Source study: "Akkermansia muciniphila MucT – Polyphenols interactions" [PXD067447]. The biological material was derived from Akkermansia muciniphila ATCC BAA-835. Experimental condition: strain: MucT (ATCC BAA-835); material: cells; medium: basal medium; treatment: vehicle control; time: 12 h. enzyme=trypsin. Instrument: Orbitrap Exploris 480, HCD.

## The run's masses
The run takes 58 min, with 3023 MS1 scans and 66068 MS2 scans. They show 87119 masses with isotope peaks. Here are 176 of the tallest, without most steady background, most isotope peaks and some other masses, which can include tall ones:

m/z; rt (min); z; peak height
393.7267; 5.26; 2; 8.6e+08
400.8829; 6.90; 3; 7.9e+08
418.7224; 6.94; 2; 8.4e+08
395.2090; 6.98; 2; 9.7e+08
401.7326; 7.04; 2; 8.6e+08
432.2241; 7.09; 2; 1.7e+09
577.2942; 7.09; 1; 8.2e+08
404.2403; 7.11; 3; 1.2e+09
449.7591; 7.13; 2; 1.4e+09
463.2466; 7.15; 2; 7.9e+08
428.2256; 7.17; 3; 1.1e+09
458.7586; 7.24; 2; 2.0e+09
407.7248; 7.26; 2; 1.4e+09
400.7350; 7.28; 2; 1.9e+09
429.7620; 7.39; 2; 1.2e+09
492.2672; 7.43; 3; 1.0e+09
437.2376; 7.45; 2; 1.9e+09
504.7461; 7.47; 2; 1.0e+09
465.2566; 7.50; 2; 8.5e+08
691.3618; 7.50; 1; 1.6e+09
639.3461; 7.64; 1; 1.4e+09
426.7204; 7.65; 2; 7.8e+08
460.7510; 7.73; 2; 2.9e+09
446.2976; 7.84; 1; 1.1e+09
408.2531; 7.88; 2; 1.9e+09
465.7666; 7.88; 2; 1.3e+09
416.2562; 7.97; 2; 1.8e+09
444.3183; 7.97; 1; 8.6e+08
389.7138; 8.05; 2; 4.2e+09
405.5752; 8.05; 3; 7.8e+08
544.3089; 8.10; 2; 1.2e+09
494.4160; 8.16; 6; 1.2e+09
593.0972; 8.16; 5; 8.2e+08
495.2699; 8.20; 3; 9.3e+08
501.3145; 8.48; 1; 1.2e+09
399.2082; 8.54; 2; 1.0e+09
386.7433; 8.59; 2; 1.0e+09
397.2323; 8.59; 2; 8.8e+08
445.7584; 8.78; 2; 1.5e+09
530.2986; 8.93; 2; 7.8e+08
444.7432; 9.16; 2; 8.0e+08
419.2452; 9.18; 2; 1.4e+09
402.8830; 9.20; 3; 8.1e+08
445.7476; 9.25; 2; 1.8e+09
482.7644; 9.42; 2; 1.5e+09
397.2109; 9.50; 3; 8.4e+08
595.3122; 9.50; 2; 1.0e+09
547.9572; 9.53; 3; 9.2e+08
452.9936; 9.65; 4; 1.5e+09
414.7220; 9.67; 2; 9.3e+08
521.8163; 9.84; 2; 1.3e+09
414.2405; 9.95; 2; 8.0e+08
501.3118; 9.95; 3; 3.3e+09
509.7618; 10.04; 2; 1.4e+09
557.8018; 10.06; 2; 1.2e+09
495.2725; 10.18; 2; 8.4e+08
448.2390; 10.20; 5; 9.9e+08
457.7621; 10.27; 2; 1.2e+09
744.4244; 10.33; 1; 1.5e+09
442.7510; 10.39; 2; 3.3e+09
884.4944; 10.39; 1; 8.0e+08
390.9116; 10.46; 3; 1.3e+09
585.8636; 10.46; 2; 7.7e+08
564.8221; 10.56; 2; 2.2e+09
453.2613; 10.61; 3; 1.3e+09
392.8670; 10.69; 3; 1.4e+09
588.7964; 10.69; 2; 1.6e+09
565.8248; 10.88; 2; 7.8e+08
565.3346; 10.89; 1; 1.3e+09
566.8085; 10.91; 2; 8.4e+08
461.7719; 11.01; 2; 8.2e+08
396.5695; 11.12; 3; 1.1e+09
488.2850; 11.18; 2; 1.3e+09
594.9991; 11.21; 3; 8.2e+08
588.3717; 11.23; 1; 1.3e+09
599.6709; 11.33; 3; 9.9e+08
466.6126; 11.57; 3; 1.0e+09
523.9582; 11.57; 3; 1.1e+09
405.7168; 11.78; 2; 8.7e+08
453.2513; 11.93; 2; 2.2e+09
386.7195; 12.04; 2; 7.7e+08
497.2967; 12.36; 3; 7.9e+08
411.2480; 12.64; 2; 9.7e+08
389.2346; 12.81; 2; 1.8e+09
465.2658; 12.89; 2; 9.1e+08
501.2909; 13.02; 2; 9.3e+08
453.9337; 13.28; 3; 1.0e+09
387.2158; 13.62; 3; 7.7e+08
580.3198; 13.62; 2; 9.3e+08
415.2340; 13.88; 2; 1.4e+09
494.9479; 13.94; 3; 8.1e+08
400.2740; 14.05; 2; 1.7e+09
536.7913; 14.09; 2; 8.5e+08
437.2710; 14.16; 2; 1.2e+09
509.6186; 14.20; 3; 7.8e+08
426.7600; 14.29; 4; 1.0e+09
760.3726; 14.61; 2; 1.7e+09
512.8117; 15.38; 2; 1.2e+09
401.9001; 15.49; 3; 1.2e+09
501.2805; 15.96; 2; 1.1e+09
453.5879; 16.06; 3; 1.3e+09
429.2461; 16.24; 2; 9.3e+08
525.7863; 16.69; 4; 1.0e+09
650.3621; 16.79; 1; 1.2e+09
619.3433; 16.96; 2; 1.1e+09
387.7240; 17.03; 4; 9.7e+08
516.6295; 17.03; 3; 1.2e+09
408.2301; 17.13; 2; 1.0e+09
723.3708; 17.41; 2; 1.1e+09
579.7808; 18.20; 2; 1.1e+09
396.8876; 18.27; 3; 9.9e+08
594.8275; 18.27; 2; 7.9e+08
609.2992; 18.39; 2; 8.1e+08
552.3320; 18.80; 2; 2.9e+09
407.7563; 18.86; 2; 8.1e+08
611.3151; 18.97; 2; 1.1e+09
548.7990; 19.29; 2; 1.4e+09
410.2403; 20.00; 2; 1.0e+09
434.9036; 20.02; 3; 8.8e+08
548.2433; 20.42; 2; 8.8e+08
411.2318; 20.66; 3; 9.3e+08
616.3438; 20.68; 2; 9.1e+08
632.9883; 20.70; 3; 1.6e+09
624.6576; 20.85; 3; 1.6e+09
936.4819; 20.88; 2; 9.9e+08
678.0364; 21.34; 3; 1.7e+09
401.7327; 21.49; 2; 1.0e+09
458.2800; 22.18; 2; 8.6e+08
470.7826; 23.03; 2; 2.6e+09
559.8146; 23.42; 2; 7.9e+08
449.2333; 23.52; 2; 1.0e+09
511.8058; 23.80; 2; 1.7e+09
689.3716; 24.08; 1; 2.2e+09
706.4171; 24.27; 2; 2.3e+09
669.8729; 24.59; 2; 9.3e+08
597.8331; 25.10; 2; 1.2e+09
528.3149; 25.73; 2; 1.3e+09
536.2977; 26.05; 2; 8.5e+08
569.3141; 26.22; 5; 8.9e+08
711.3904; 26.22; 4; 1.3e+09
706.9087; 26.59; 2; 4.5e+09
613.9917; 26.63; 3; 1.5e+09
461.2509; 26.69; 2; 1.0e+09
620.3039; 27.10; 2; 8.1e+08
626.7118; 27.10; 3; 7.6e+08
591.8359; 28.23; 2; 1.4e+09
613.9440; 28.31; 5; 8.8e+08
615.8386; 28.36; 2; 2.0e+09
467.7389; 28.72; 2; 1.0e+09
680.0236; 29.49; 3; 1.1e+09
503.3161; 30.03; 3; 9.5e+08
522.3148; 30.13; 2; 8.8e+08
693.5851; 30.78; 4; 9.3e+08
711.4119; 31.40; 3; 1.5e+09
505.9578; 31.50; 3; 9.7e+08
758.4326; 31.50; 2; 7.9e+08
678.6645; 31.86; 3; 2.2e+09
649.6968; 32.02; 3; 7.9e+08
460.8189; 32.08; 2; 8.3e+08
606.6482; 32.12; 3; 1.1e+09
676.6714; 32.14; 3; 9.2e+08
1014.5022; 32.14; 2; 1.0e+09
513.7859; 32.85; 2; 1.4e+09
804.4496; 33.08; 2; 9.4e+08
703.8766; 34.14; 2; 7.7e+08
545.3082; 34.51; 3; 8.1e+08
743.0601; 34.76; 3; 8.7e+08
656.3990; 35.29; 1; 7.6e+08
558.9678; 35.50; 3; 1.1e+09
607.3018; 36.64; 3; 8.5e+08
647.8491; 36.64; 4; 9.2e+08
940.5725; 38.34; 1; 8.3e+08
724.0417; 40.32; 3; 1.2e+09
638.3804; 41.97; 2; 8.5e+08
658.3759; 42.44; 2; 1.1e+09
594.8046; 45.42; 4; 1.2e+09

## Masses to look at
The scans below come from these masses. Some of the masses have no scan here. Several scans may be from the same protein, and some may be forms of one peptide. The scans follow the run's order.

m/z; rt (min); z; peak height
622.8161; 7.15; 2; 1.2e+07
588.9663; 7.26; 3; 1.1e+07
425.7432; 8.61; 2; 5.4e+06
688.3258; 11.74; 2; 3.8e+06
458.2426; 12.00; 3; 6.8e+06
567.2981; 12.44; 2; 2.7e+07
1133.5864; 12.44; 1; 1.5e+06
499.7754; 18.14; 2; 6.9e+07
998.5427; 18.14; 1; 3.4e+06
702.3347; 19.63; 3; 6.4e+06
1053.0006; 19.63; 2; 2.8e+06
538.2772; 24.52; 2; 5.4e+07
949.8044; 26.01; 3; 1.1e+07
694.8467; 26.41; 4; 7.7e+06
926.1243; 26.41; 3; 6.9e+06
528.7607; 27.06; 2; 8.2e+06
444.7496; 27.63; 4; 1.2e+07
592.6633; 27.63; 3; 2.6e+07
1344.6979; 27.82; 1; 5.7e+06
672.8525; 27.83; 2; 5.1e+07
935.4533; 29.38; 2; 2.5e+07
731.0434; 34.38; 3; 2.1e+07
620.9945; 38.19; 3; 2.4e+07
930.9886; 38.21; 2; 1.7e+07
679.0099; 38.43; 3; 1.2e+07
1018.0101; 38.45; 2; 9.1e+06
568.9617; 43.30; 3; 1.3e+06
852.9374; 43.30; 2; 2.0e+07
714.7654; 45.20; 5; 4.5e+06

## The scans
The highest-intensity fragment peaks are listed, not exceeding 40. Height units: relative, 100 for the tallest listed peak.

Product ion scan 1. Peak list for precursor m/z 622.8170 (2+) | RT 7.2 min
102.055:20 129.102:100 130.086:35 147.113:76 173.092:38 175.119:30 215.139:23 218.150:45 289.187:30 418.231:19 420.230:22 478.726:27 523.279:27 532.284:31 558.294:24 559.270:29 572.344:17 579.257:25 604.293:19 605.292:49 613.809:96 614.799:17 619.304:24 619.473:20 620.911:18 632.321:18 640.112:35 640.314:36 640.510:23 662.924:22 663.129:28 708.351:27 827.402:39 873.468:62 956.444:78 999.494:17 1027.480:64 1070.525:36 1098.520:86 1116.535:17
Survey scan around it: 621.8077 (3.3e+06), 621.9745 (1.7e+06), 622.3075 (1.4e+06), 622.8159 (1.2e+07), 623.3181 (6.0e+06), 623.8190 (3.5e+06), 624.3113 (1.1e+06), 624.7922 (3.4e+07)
Annotated peaks:
147.113 → y1
218.150 → y2
289.187 → y3
418.231 → y4
604.293 → y6
558.294 → y10^2
827.402 → b7
956.444 → b8
478.726 → b8^2
1027.480 → b9
1098.520 → b10
129.102 → y1-18
130.086 → y1-17
102.055 → a1
215.139 → a2
1070.525 → a10
613.809 → precursor-18^2
Possible peptides:
1. EINRQGEEAAK [high, 99%]
Source protein: Uncharacterized protein (Amuc_1368, B2UKR9)

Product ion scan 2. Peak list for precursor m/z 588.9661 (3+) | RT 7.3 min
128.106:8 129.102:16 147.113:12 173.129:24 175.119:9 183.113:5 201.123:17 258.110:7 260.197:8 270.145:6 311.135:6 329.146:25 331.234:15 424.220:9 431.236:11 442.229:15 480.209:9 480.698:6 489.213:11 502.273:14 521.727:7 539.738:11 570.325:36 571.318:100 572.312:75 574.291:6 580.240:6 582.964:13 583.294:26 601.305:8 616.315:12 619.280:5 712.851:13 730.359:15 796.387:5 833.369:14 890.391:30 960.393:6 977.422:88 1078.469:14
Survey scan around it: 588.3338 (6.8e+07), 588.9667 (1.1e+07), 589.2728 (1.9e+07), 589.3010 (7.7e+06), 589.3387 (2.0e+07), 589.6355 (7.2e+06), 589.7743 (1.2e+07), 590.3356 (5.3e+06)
Annotated peaks: none
Possible peptides: unidentified
Part of the spectrum fits: VTSGCNNANAAR (2+, m/z 589.27): y1 175.119, b2 201.123, y4 431.236, y5 502.273, y6 616.315, y7 730.359, y8 833.369, y9 890.391, y10 977.422, y11 1078.469

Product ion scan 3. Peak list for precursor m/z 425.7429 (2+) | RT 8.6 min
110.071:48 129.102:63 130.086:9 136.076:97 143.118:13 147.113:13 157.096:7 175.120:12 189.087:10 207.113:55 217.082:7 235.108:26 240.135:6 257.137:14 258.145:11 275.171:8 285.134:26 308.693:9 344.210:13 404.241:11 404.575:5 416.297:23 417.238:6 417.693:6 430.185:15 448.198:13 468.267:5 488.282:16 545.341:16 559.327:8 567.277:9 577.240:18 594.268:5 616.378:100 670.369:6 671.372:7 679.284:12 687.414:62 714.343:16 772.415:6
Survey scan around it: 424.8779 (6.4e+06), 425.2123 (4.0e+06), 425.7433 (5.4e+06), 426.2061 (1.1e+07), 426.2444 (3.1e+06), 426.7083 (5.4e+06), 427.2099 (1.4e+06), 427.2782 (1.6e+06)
Annotated peaks:
147.113 → y1
416.297 → y3
545.341 → y4
616.378 → y5
308.693 → y5^2
687.414 → y6
344.210 → y6^2
235.108 → b2
129.102 → y1-18
130.086 → y1-17
207.113 → a2
136.076 → imm Y
Possible peptides:
1. YAAEIRK [high, 99%]
Source protein: SSS sodium solute transporter superfamily (Amuc_0970, B2UQR7)

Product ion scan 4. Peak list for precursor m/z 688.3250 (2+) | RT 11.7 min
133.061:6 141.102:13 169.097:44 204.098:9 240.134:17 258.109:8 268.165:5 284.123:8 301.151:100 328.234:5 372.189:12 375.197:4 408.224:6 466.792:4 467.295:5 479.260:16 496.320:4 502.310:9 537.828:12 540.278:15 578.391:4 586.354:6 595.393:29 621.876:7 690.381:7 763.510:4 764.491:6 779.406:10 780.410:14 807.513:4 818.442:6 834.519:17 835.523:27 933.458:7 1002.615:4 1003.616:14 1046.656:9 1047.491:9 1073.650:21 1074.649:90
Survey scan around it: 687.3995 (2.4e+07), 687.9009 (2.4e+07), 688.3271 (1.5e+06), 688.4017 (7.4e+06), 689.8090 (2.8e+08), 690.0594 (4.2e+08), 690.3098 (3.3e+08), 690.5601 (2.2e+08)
Annotated peaks:
375.197 → y3
690.381 → y6
818.442 → y7
933.458 → y8
1047.491 → y9
258.109 → b3
Possible peptides:
1. ADAANDQTTLAER [fairly high, 90%]
Source protein: SSS sodium solute transporter superfamily (Amuc_0970, B2UQR7)
Looks chimeric with: KKAPAVPAAPAAPAN (2+, m/z 687.40): y1 133.061, y2 204.098, y3 301.151, b3 328.234, y4 372.189, b5 496.320, y6 540.278, b6 595.393, y9 779.406, b9 834.519, b11 1002.615, b12 1073.650

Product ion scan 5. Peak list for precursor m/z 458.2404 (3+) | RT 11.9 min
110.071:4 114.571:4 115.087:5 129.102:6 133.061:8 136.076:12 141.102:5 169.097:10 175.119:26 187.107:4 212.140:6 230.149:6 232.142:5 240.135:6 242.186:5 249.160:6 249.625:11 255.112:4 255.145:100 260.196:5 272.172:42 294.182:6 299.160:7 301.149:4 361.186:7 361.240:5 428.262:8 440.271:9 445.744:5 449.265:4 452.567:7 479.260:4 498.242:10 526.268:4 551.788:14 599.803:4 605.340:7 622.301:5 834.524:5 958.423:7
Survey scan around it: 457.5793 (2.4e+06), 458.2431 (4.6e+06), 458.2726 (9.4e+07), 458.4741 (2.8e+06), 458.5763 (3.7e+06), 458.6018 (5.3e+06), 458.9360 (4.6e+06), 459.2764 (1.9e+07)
Annotated peaks:
175.119 → y1
605.340 → y5
445.744 → y7^2
551.788 → y9^2
526.268 → b9^2
599.803 → b10^2
622.301 → b5-17
452.567 → precursor-17^3
Possible peptides:
1. NRPDREPSVFR [high, 99%]
Source protein: Two component transcriptional regulator, winged helix family (Amuc_0828, B2UQC6)

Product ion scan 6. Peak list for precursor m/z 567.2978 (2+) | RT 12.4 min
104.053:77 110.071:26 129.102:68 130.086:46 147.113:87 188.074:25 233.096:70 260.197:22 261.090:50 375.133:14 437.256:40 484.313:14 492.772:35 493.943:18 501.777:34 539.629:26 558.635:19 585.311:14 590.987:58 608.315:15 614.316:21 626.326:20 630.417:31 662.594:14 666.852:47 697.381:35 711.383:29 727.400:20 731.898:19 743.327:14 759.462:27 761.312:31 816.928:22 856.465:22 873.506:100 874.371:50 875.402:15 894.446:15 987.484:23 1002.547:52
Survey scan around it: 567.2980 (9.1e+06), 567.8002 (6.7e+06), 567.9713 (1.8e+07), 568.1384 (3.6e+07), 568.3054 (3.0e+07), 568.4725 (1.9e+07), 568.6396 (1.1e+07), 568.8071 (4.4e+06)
Annotated peaks:
147.113 → y1
260.197 → y2
630.417 → y5
759.462 → y6
873.506 → y7
437.256 → y7^2
1002.547 → y8
501.777 → y8^2
261.090 → b2
375.133 → b3
761.312 → b6
987.484 → b8
129.102 → y1-18
130.086 → y1-17
484.313 → y4-18
492.772 → y8-18^2
233.096 → a2
104.053 → imm M
Possible peptides:
1. MENEKELIK [high, 99%]
Source protein: Uncharacterized protein (Amuc_1368, B2UKR9)

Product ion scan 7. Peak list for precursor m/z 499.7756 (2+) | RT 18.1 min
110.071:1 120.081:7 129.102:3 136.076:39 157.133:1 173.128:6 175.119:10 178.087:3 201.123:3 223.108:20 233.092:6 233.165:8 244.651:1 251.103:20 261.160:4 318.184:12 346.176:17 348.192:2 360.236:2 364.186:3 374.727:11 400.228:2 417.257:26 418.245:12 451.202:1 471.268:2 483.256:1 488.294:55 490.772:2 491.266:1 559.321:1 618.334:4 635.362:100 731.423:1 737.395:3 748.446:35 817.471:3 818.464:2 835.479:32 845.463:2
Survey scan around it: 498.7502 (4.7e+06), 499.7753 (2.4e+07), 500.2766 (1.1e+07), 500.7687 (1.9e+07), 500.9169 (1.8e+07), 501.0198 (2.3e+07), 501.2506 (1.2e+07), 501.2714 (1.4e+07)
Annotated peaks:
175.119 → y1
360.236 → y3
417.257 → y4
488.294 → y5
244.651 → y5^2
635.362 → y6
318.184 → y6^2
748.446 → y7
374.727 → y7^2
835.479 → y8
418.245 → y8^2
251.103 → b2
364.186 → b3
400.228 → y4-17
471.268 → y5-17
618.334 → y6-17
731.423 → y7-17
817.471 → y8-18
233.092 → b2-18
346.176 → b3-18
223.108 → a2
490.772 → precursor-18^2
491.266 → precursor-17^2
173.128 → SI-28 internal
201.123 → SI internal
233.165 → IF-28 internal
261.160 → IF internal
348.192 → SIF internal
120.081 → imm F
136.076 → imm Y
Possible peptides:
1. YSIFAGGKR [high, 99%]
Source protein: Polyprenyl synthetase (Amuc_1264, B2URK4)

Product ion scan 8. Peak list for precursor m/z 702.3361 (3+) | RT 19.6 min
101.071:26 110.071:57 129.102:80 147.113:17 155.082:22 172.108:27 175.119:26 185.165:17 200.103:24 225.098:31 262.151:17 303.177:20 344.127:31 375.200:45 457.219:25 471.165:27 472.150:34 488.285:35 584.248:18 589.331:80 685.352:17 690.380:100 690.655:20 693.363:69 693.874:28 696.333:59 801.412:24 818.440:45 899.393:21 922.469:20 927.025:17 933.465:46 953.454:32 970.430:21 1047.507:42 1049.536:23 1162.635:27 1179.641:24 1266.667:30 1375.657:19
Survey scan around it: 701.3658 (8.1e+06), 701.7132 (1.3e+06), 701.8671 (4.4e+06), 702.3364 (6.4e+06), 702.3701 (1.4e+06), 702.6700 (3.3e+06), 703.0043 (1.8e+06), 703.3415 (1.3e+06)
Against scan 4, this peptide measures about 729.35 Da heavier. Recurring here: that scan's y3, y6, y7, y8 and y9.
Annotated peaks:
175.119 → y1
375.200 → y3
488.285 → y4
589.331 → y5
690.380 → y6
818.440 → y7
933.465 → y8
1047.507 → y9
1375.657 → y13
953.454 → y18^2
200.103 → b2
801.412 → y7-17
471.165 → b5-18
472.150 → b5-17
584.248 → b6-18
899.393 → b9-17
970.430 → b10-17
101.071 → a1
172.108 → a2
696.333 → precursor-18^3
Possible peptides:
1. QACADLKADAANDQTTLAER [high, 99%]
Source protein: SSS sodium solute transporter superfamily (Amuc_0970, B2UQR7)

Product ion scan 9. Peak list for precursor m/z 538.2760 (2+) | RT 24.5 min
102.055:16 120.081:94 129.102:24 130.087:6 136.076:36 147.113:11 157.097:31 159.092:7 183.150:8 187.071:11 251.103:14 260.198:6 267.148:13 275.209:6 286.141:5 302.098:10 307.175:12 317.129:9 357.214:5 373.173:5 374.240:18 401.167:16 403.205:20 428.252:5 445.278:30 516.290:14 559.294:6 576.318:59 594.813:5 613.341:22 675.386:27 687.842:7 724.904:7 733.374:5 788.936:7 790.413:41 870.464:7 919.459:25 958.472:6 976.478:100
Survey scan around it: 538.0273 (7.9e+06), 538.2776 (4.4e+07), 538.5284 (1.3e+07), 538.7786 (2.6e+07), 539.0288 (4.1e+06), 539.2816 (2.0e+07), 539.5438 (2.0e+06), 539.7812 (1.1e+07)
Annotated peaks:
147.113 → y1
260.198 → y2
374.240 → y3
445.278 → y4
576.318 → y5
675.386 → y6
790.413 → y7
919.459 → y8
976.478 → y9
157.097 → b2
286.141 → b3
401.167 → b4
130.087 → y1-17
357.214 → y3-17
428.252 → y4-17
559.294 → y5-17
958.472 → y9-18
129.102 → a2
373.173 → a4
187.071 → GE internal
302.098 → GED internal
317.129 → MAN internal
102.055 → imm E
Possible peptides:
1. VGEDVMANLK [high, 99%]
Source protein: SSS sodium solute transporter superfamily (Amuc_0970, B2UQR7)

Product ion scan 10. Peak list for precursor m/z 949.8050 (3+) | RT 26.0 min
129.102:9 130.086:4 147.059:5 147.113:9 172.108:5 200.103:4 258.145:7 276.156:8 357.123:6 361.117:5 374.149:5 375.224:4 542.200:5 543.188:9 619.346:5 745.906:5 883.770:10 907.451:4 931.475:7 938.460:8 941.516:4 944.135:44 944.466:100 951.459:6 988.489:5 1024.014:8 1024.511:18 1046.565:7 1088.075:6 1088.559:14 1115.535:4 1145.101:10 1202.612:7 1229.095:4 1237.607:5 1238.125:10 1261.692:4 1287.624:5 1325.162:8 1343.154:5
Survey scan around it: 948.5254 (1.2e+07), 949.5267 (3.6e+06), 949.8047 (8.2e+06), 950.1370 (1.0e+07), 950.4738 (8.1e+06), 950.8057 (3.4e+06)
Annotated peaks:
147.113 → y1
276.156 → y2
375.224 → y3
619.346 → y5
1046.565 → y9
988.489 → y18^2
1024.014 → y19^2
200.103 → b2
374.149 → b3
129.102 → y1-18
130.086 → y1-17
258.145 → y2-18
357.123 → b3-17
542.200 → b5-18
543.188 → b5-17
172.108 → a2
944.135 → precursor-17^3
361.117 → C[Propionamide]AD internal
944.466 → precursor-17^3 13C
1024.511 → y19^2 13C
Possible peptides:
1. QAC[Propionamide]ADLKADAANDQTTLAERAPFVEK [low, 40%]
Source protein: SSS sodium solute transporter superfamily (Amuc_0970, B2UQR7), if the peptide is right

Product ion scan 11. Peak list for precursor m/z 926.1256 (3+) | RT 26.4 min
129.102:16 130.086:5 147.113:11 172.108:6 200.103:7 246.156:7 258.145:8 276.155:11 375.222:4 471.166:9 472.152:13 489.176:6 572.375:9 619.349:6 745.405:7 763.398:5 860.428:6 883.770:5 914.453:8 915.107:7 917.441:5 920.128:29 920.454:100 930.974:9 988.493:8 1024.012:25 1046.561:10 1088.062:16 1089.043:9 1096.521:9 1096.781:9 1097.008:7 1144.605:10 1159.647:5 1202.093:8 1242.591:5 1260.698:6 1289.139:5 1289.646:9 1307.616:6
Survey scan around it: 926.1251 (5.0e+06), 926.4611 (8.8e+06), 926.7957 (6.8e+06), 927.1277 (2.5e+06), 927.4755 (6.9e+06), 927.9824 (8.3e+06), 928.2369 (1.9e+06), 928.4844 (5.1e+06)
Compared with scan 8, the neutral mass is about 671.37 Da heavier. Recurring here: that scan's b2. Moved by the same mass, divided by the ion's charge: scan 8's y3 to 1046.561 (y9 here), y4 to 1159.647 (y10 here), y5 to 1260.698 (y11 here), y18^2 to 1289.139 (y24^2 here).
Annotated peaks:
147.113 → y1
276.155 → y2
375.222 → y3
619.349 → y5
1046.561 → y9
1159.647 → y10
1260.698 → y11
745.405 → y13^2
930.974 → y17^2
988.493 → y18^2
1024.012 → y19^2
1088.062 → y20^2
1144.605 → y21^2
1202.093 → y22^2
1289.139 → y24^2
200.103 → b2
489.176 → b5
129.102 → y1-18
130.086 → y1-17
258.145 → y2-18
471.166 → b5-18
472.152 → b5-17
1242.591 → b24-17^2
172.108 → a2
920.128 → precursor-18^3
920.454 → precursor-17^3
1289.646 → y24^2 13C
Possible peptides:
1. QACADLKADAANDQTTLAERAPFVEK [high, 99%]
Source protein: SSS sodium solute transporter superfamily (Amuc_0970, B2UQR7)

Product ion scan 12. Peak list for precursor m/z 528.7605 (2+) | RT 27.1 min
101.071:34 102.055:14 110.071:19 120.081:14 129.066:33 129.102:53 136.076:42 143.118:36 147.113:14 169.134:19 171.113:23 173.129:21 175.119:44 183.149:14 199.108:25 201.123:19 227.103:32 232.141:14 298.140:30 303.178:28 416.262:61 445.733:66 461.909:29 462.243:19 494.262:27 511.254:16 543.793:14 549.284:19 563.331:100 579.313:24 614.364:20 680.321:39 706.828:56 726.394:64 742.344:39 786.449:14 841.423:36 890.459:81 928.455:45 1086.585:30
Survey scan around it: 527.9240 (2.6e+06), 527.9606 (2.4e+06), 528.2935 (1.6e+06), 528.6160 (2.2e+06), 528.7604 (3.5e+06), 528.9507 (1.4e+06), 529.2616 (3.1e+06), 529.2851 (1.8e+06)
Annotated peaks:
175.119 → y1
232.141 → y2
303.178 → y3
416.262 → y4
563.331 → y5
726.394 → y6
841.423 → y7
928.455 → y8
129.066 → b2
101.071 → a2
120.081 → imm F
136.076 → imm Y
Possible peptides:
1. GASDYFLAGR [high, 99%]
Source protein: SSS sodium solute transporter superfamily (Amuc_0970, B2UQR7)

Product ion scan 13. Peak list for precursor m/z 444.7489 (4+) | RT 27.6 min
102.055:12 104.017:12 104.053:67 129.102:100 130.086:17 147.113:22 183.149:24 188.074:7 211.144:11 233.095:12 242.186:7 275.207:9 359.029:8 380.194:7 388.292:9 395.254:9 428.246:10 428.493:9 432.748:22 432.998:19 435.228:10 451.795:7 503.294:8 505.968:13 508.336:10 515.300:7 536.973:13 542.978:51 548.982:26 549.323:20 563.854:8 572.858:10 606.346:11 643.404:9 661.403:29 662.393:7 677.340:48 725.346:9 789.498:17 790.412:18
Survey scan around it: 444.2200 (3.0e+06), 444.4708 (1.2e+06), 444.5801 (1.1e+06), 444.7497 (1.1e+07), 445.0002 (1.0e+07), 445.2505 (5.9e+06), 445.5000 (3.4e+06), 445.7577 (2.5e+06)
Annotated peaks:
147.113 → y1
275.207 → y2
388.292 → y3
661.403 → y5
789.498 → y6
395.254 → y6^2
451.795 → y7^2
508.336 → y8^2
572.858 → y9^2
505.968 → y12^3
548.982 → y13^3
129.102 → y1-18
130.086 → y1-17
563.854 → y9-18^2
233.095 → a2
515.300 → IKSW internal
102.055 → imm E
104.053 → imm M
Possible peptides:
1. MENEKELIKSWLKK [high, 99%]
Source protein: Uncharacterized protein (Amuc_1368, B2UKR9)

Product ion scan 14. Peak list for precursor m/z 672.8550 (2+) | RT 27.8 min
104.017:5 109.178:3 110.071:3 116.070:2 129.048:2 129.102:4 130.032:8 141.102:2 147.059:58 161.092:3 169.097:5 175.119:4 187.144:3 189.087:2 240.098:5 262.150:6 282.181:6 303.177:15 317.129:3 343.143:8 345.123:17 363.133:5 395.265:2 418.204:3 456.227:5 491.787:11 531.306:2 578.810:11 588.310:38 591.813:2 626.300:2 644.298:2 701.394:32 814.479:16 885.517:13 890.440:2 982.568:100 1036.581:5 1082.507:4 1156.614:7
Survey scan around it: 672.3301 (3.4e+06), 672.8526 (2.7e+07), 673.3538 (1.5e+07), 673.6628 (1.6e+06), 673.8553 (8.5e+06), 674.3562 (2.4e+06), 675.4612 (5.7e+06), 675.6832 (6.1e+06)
Annotated peaks:
175.119 → y1
303.177 → y3
418.204 → y4
588.310 → y6
701.394 → y7
814.479 → y8
885.517 → y9
982.568 → y10
491.787 → y10^2
1156.614 → y11
578.810 → y11^2
189.087 → b2
363.133 → b3
345.123 → b3-18
626.300 → b6-18
161.092 → a2
141.102 → PA-28 internal
169.097 → PA internal
282.181 → PAL internal
343.143 → C[Propionamide]PA internal
395.265 → PALI internal
456.227 → C[Propionamide]PAL internal
Possible peptides:
1. STC[Propionamide]PALIGLDGAR [fairly high, 90%]
Source protein: Polyprenyl synthetase (Amuc_1264, B2URK4)

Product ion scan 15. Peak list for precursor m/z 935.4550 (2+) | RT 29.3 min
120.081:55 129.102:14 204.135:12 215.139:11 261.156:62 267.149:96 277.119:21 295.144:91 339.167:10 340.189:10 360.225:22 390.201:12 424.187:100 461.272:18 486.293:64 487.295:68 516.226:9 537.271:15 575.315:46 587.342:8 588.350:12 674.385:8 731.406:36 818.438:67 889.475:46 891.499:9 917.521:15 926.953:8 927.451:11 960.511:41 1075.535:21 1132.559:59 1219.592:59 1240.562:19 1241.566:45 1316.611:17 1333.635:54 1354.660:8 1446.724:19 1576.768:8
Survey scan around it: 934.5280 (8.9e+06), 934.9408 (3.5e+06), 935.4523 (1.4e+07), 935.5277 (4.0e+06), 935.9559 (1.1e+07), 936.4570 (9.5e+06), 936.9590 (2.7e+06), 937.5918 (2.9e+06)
Annotated peaks:
204.135 → y2
261.156 → y3
360.225 → y4
461.272 → y5
575.315 → y6
674.385 → y7
731.406 → y8
818.438 → y9
889.475 → y10
960.511 → y11
1075.535 → y12
1132.559 → y13
1219.592 → y14
1333.635 → y15
1446.724 → y16
295.144 → b2
424.187 → b3
537.271 → b4
129.102 → y1-18
1316.611 → y15-17
267.149 → a2
277.119 → FE internal
390.201 → FEL internal
120.081 → imm F
Possible peptides:
1. FFELNSGDAASGVNTVGGK [high, 99%]
Source protein: SSS sodium solute transporter superfamily (Amuc_0970, B2UQR7)

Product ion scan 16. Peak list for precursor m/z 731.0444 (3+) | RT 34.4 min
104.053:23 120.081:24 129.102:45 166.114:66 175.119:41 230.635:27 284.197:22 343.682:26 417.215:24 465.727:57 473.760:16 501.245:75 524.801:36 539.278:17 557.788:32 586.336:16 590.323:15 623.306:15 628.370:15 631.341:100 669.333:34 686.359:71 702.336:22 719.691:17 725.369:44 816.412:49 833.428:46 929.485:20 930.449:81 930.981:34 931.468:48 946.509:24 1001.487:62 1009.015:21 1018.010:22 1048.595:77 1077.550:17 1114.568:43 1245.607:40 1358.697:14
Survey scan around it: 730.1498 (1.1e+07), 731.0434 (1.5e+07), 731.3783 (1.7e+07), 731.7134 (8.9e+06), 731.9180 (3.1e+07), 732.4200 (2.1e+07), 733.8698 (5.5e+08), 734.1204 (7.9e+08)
Annotated peaks:
175.119 → y1
166.114 → y2^2
230.635 → y3^2
686.359 → y5
343.682 → y5^2
833.428 → y6
417.215 → y6^2
946.509 → y7
473.760 → y7^2
1077.550 → y8
539.278 → y8^2
631.341 → y10^2
930.981 → y16^2
702.336 → b6
930.449 → b8
465.727 → b8^2
1001.487 → b9
501.245 → b9^2
1114.568 → b10
557.788 → b10^2
1245.607 → b11
623.306 → b11^2
1358.697 → b12
669.333 → y5-17
929.485 → y7-17
725.369 → precursor-17^3
104.053 → imm M
120.081 → imm F
Possible peptides:
1. C[Propionamide]RTQAALDALMIFPEERR [medium, 70%]
Source protein: Polyprenyl synthetase (Amuc_1264, B2URK4), if the peptide is right

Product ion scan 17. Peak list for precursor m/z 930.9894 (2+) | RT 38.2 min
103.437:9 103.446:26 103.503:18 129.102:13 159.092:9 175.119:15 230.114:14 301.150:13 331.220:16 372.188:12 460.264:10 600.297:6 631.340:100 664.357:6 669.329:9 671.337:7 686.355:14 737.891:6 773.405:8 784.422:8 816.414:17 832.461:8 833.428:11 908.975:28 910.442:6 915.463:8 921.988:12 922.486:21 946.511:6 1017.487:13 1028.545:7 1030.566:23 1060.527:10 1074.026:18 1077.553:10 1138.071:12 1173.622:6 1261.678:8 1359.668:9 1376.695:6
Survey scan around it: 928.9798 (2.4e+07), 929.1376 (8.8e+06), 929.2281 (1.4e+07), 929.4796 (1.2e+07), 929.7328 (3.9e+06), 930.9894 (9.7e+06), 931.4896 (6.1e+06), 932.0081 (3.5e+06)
Annotated peaks:
175.119 → y1
331.220 → y2
460.264 → y3
686.355 → y5
833.428 → y6
946.511 → y7
1077.553 → y8
1261.678 → y10
631.340 → y10^2
1376.695 → y11
230.114 → b2
301.150 → b3
372.188 → b4
600.297 → b6
671.337 → b7
784.422 → b8
915.463 → b9
1028.545 → b10
669.329 → y5-17
1060.527 → y8-17
1359.668 → y11-17
921.988 → precursor-18^2
922.486 → precursor-18^2 13C
Possible peptides:
1. TQAALDALMIFPEERR [high, 99%]
Source protein: Polyprenyl synthetase (Amuc_1264, B2URK4)

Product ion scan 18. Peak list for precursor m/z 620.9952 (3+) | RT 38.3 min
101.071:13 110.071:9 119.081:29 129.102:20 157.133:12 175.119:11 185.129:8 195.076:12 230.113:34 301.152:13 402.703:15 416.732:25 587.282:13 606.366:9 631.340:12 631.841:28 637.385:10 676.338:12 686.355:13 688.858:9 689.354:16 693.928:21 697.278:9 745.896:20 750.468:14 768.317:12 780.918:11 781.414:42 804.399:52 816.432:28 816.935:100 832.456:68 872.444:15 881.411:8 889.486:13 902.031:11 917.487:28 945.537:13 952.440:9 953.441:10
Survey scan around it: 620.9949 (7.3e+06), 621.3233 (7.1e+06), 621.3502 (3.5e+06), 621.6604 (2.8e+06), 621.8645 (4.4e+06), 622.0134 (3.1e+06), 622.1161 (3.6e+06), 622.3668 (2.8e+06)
The same neutral mass as scan 17, in a different charge state and at about the same time. The peaks in common include scan 17's b2, b3, y1, y5 and y10^2.
Annotated peaks:
175.119 → y1
686.355 → y5
631.340 → y10^2
688.858 → y11^2
780.918 → y13^2
816.432 → y14^2
230.113 → b2
301.152 → b3
101.071 → imm Q
Possible peptides:
1. TQAALDALMIFPEERR [fairly high, 90%]
Source protein: Polyprenyl synthetase (Amuc_1264, B2URK4)
Looks chimeric with: ERYLNQILPEAFAAVK (3+, m/z 621.35): b5 676.338, b6 804.399, y8 832.456, b7 917.487, y9 945.537

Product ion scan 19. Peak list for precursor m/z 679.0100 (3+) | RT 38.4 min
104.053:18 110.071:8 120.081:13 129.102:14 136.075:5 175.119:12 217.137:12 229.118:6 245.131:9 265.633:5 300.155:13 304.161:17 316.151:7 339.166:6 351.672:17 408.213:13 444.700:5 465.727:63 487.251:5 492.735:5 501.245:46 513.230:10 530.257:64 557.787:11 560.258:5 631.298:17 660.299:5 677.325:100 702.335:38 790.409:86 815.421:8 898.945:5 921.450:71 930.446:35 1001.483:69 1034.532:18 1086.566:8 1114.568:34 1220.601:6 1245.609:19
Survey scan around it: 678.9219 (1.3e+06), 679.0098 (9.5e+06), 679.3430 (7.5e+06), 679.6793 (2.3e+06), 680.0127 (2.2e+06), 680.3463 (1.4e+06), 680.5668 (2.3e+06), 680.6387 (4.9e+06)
Annotated peaks:
175.119 → y1
304.161 → y2
530.257 → y4
265.633 → y4^2
677.325 → y5
339.166 → y5^2
790.409 → y6
921.450 → y7
1034.532 → y8
1220.601 → y10
560.258 → b4
631.298 → b5
316.151 → b5^2
702.335 → b6
351.672 → b6^2
815.421 → b7
408.213 → b7^2
930.446 → b8
465.727 → b8^2
1001.483 → b9
501.245 → b9^2
1114.568 → b10
557.787 → b10^2
1245.609 → b11
513.230 → y4-17
660.299 → y5-17
492.735 → b9-17^2
1086.566 → a10
217.137 → LM-28 internal
229.118 → LD internal
245.131 → LM internal
300.155 → ALD internal
104.053 → imm M
120.081 → imm F
Possible peptides:
1. C[Propionamide]RTQAALDALMIFPEER [medium, 70%]
Source protein: Polyprenyl synthetase (Amuc_1264, B2URK4), if the peptide is right

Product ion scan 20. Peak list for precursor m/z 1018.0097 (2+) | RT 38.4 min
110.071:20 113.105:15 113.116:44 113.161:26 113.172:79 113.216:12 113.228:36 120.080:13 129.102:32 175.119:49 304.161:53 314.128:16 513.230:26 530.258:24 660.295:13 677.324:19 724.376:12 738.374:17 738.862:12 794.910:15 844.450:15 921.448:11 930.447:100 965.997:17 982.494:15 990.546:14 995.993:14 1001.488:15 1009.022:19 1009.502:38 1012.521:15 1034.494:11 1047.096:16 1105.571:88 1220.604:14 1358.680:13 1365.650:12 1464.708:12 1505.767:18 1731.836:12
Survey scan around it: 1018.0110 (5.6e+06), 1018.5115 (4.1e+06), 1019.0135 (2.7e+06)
Annotated peaks:
175.119 → y1
304.161 → y2
530.258 → y4
677.324 → y5
921.448 → y7
1105.571 → y9
1220.604 → y10
738.374 → y13^2
930.447 → b8
1001.488 → b9
1358.680 → b12
1505.767 → b13
1731.836 → b15
513.230 → y4-17
660.295 → y5-17
314.128 → b2-17
1009.502 → precursor-17^2
120.080 → imm F
Possible peptides:
1. C[Propionamide]RTQAALDALMIFPEER [medium, 70%]
Source protein: Polyprenyl synthetase (Amuc_1264, B2URK4), if the peptide is right

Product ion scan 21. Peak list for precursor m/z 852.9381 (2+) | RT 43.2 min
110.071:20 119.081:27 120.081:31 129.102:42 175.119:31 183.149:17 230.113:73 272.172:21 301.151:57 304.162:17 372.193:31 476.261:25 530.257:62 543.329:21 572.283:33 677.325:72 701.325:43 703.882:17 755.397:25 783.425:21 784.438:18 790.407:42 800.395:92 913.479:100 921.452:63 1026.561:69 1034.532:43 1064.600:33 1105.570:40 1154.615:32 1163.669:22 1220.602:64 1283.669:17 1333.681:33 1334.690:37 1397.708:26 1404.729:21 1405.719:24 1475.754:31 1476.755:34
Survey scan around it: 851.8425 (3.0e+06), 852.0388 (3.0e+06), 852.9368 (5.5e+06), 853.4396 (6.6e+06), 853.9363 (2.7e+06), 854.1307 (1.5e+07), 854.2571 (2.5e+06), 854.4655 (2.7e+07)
Relative to scan 18, this peptide measures about 156.10 Da lighter. The peaks in common include scan 18's b2, b3 and y1. Shifted by that mass: scan 18's y5 to 530.257 (y4 here).
Annotated peaks:
175.119 → y1
304.162 → y2
530.257 → y4
677.325 → y5
790.407 → y6
921.452 → y7
1034.532 → y8
1105.570 → y9
1220.602 → y10
1333.681 → y11
1404.729 → y12
1475.754 → y13
230.113 → b2
301.151 → b3
120.081 → imm F
1334.690 → y11 13C
1476.755 → y13 13C
Possible peptides:
1. TQAALDALMIFPEER [high, 99%]
Source protein: Polyprenyl synthetase (Amuc_1264, B2URK4)

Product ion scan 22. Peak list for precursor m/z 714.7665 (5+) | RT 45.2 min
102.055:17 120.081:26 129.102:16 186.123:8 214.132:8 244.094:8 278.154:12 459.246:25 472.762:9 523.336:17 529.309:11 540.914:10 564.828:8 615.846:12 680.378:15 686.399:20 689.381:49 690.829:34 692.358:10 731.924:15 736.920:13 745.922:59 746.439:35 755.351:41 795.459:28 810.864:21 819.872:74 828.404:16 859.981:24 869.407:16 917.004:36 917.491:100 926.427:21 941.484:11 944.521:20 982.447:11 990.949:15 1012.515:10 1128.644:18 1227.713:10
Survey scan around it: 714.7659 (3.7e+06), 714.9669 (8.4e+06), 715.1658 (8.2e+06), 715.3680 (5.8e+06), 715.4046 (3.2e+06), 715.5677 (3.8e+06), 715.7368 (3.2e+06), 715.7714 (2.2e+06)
Annotated peaks:
278.154 → y2
828.404 → y7
941.484 → y8
690.829 → y13^2
755.351 → y14^2
819.872 → y15^2
869.407 → y16^2
926.427 → y17^2
990.949 → y18^2
214.132 → b2
523.336 → b5
686.399 → b6
615.846 → b11^2
689.381 → b12^2
745.922 → b13^2
795.459 → b14^2
859.981 → b15^2
917.004 → b16^2
129.102 → y1-18
810.864 → y15-18^2
680.378 → b12-18^2
736.920 → b13-18^2
244.094 → EN internal
459.246 → HAIH internal
102.055 → imm E
120.081 → imm F
Possible peptides:
1. GRPVIYKLTDSFLVENVEEGCAHAIHNAEVMK [low, 50%]
2. GRPVIYKLTDSFLVENVEEGCAHALHNAEVMK [low, 50%]
Source protein: SSS sodium solute transporter superfamily (Amuc_0970, B2UQR7)

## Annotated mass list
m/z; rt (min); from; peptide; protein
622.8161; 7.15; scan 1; EINRQGEEAAK; Uncharacterized protein (B2UKR9)
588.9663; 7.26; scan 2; unknown; -
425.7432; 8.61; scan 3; YAAEIRK; SSS sodium solute transporter superfamily (B2UQR7)
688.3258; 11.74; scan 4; ADAANDQTTLAER; SSS sodium solute transporter superfamily (B2UQR7)
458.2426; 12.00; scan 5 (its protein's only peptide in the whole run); NRPDREPSVFR; Two component transcriptional regulator, winged helix family (B2UQC6) (rests on one peptide)
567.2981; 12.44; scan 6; MENEKELIK; Uncharacterized protein (B2UKR9)
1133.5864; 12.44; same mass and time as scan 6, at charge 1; MENEKELIK; Uncharacterized protein (B2UKR9)
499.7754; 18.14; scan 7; YSIFAGGKR; Polyprenyl synthetase (B2URK4)
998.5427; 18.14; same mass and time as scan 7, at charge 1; YSIFAGGKR; Polyprenyl synthetase (B2URK4)
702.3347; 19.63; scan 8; QACADLKADAANDQTTLAER; SSS sodium solute transporter superfamily (B2UQR7)
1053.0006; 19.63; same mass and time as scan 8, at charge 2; QACADLKADAANDQTTLAER; SSS sodium solute transporter superfamily (B2UQR7)
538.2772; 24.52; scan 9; VGEDVMANLK; SSS sodium solute transporter superfamily (B2UQR7)
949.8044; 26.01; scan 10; QAC[Propionamide]ADLKADAANDQTTLAERAPFVEK (only a guess); SSS sodium solute transporter superfamily (B2UQR7), if the peptide is right
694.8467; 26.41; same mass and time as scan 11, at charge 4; QACADLKADAANDQTTLAERAPFVEK; SSS sodium solute transporter superfamily (B2UQR7)
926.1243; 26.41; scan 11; QACADLKADAANDQTTLAERAPFVEK; SSS sodium solute transporter superfamily (B2UQR7)
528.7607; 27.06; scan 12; GASDYFLAGR; SSS sodium solute transporter superfamily (B2UQR7)
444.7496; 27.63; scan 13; MENEKELIKSWLKK; Uncharacterized protein (B2UKR9)
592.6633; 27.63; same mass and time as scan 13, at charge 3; MENEKELIKSWLKK; Uncharacterized protein (B2UKR9)
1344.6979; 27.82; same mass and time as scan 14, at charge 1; STC[Propionamide]PALIGLDGAR; Polyprenyl synthetase (B2URK4)
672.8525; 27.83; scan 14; STC[Propionamide]PALIGLDGAR; Polyprenyl synthetase (B2URK4)
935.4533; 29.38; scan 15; FFELNSGDAASGVNTVGGK; SSS sodium solute transporter superfamily (B2UQR7)
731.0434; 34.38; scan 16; C[Propionamide]RTQAALDALMIFPEERR (uncertain); Polyprenyl synthetase (B2URK4), if the peptide is right
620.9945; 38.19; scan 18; TQAALDALMIFPEERR; Polyprenyl synthetase (B2URK4)
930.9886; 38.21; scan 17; TQAALDALMIFPEERR; Polyprenyl synthetase (B2URK4)
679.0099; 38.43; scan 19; C[Propionamide]RTQAALDALMIFPEER (uncertain); Polyprenyl synthetase (B2URK4), if the peptide is right
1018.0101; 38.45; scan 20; C[Propionamide]RTQAALDALMIFPEER (uncertain); Polyprenyl synthetase (B2URK4), if the peptide is right
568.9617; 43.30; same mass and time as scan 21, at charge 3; TQAALDALMIFPEER; Polyprenyl synthetase (B2URK4)
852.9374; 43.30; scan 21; TQAALDALMIFPEER; Polyprenyl synthetase (B2URK4)
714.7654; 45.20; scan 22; GRPVIYKLTDSFLVENVEEGCAHAIHNAEVMK (I or L uncertain); SSS sodium solute transporter superfamily (B2UQR7)

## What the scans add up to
- Scans 1, 6 and 13: 3 peptides of Uncharacterized protein (Amuc_1368, B2UKR9). These scans cover residues 1-14 and 54-64 of its 115 residues.
- Scans 3, 4, 8, 9, 11, 12, 15 and 22: 8 peptides of SSS sodium solute transporter superfamily (Amuc_0970, B2UQR7). These scans cover residues 116-125, 334-352, 441-447 and 456-523 of its 765 residues. Scan 10 may belong here too.
- Scans 7, 14, 17, 18 and 21: 4 peptides of Polyprenyl synthetase (Amuc_1264, B2URK4). These scans cover residues 41-49, 248-260 and 267-282 of its 297 residues. Scans 16, 19 and 20 may belong here too.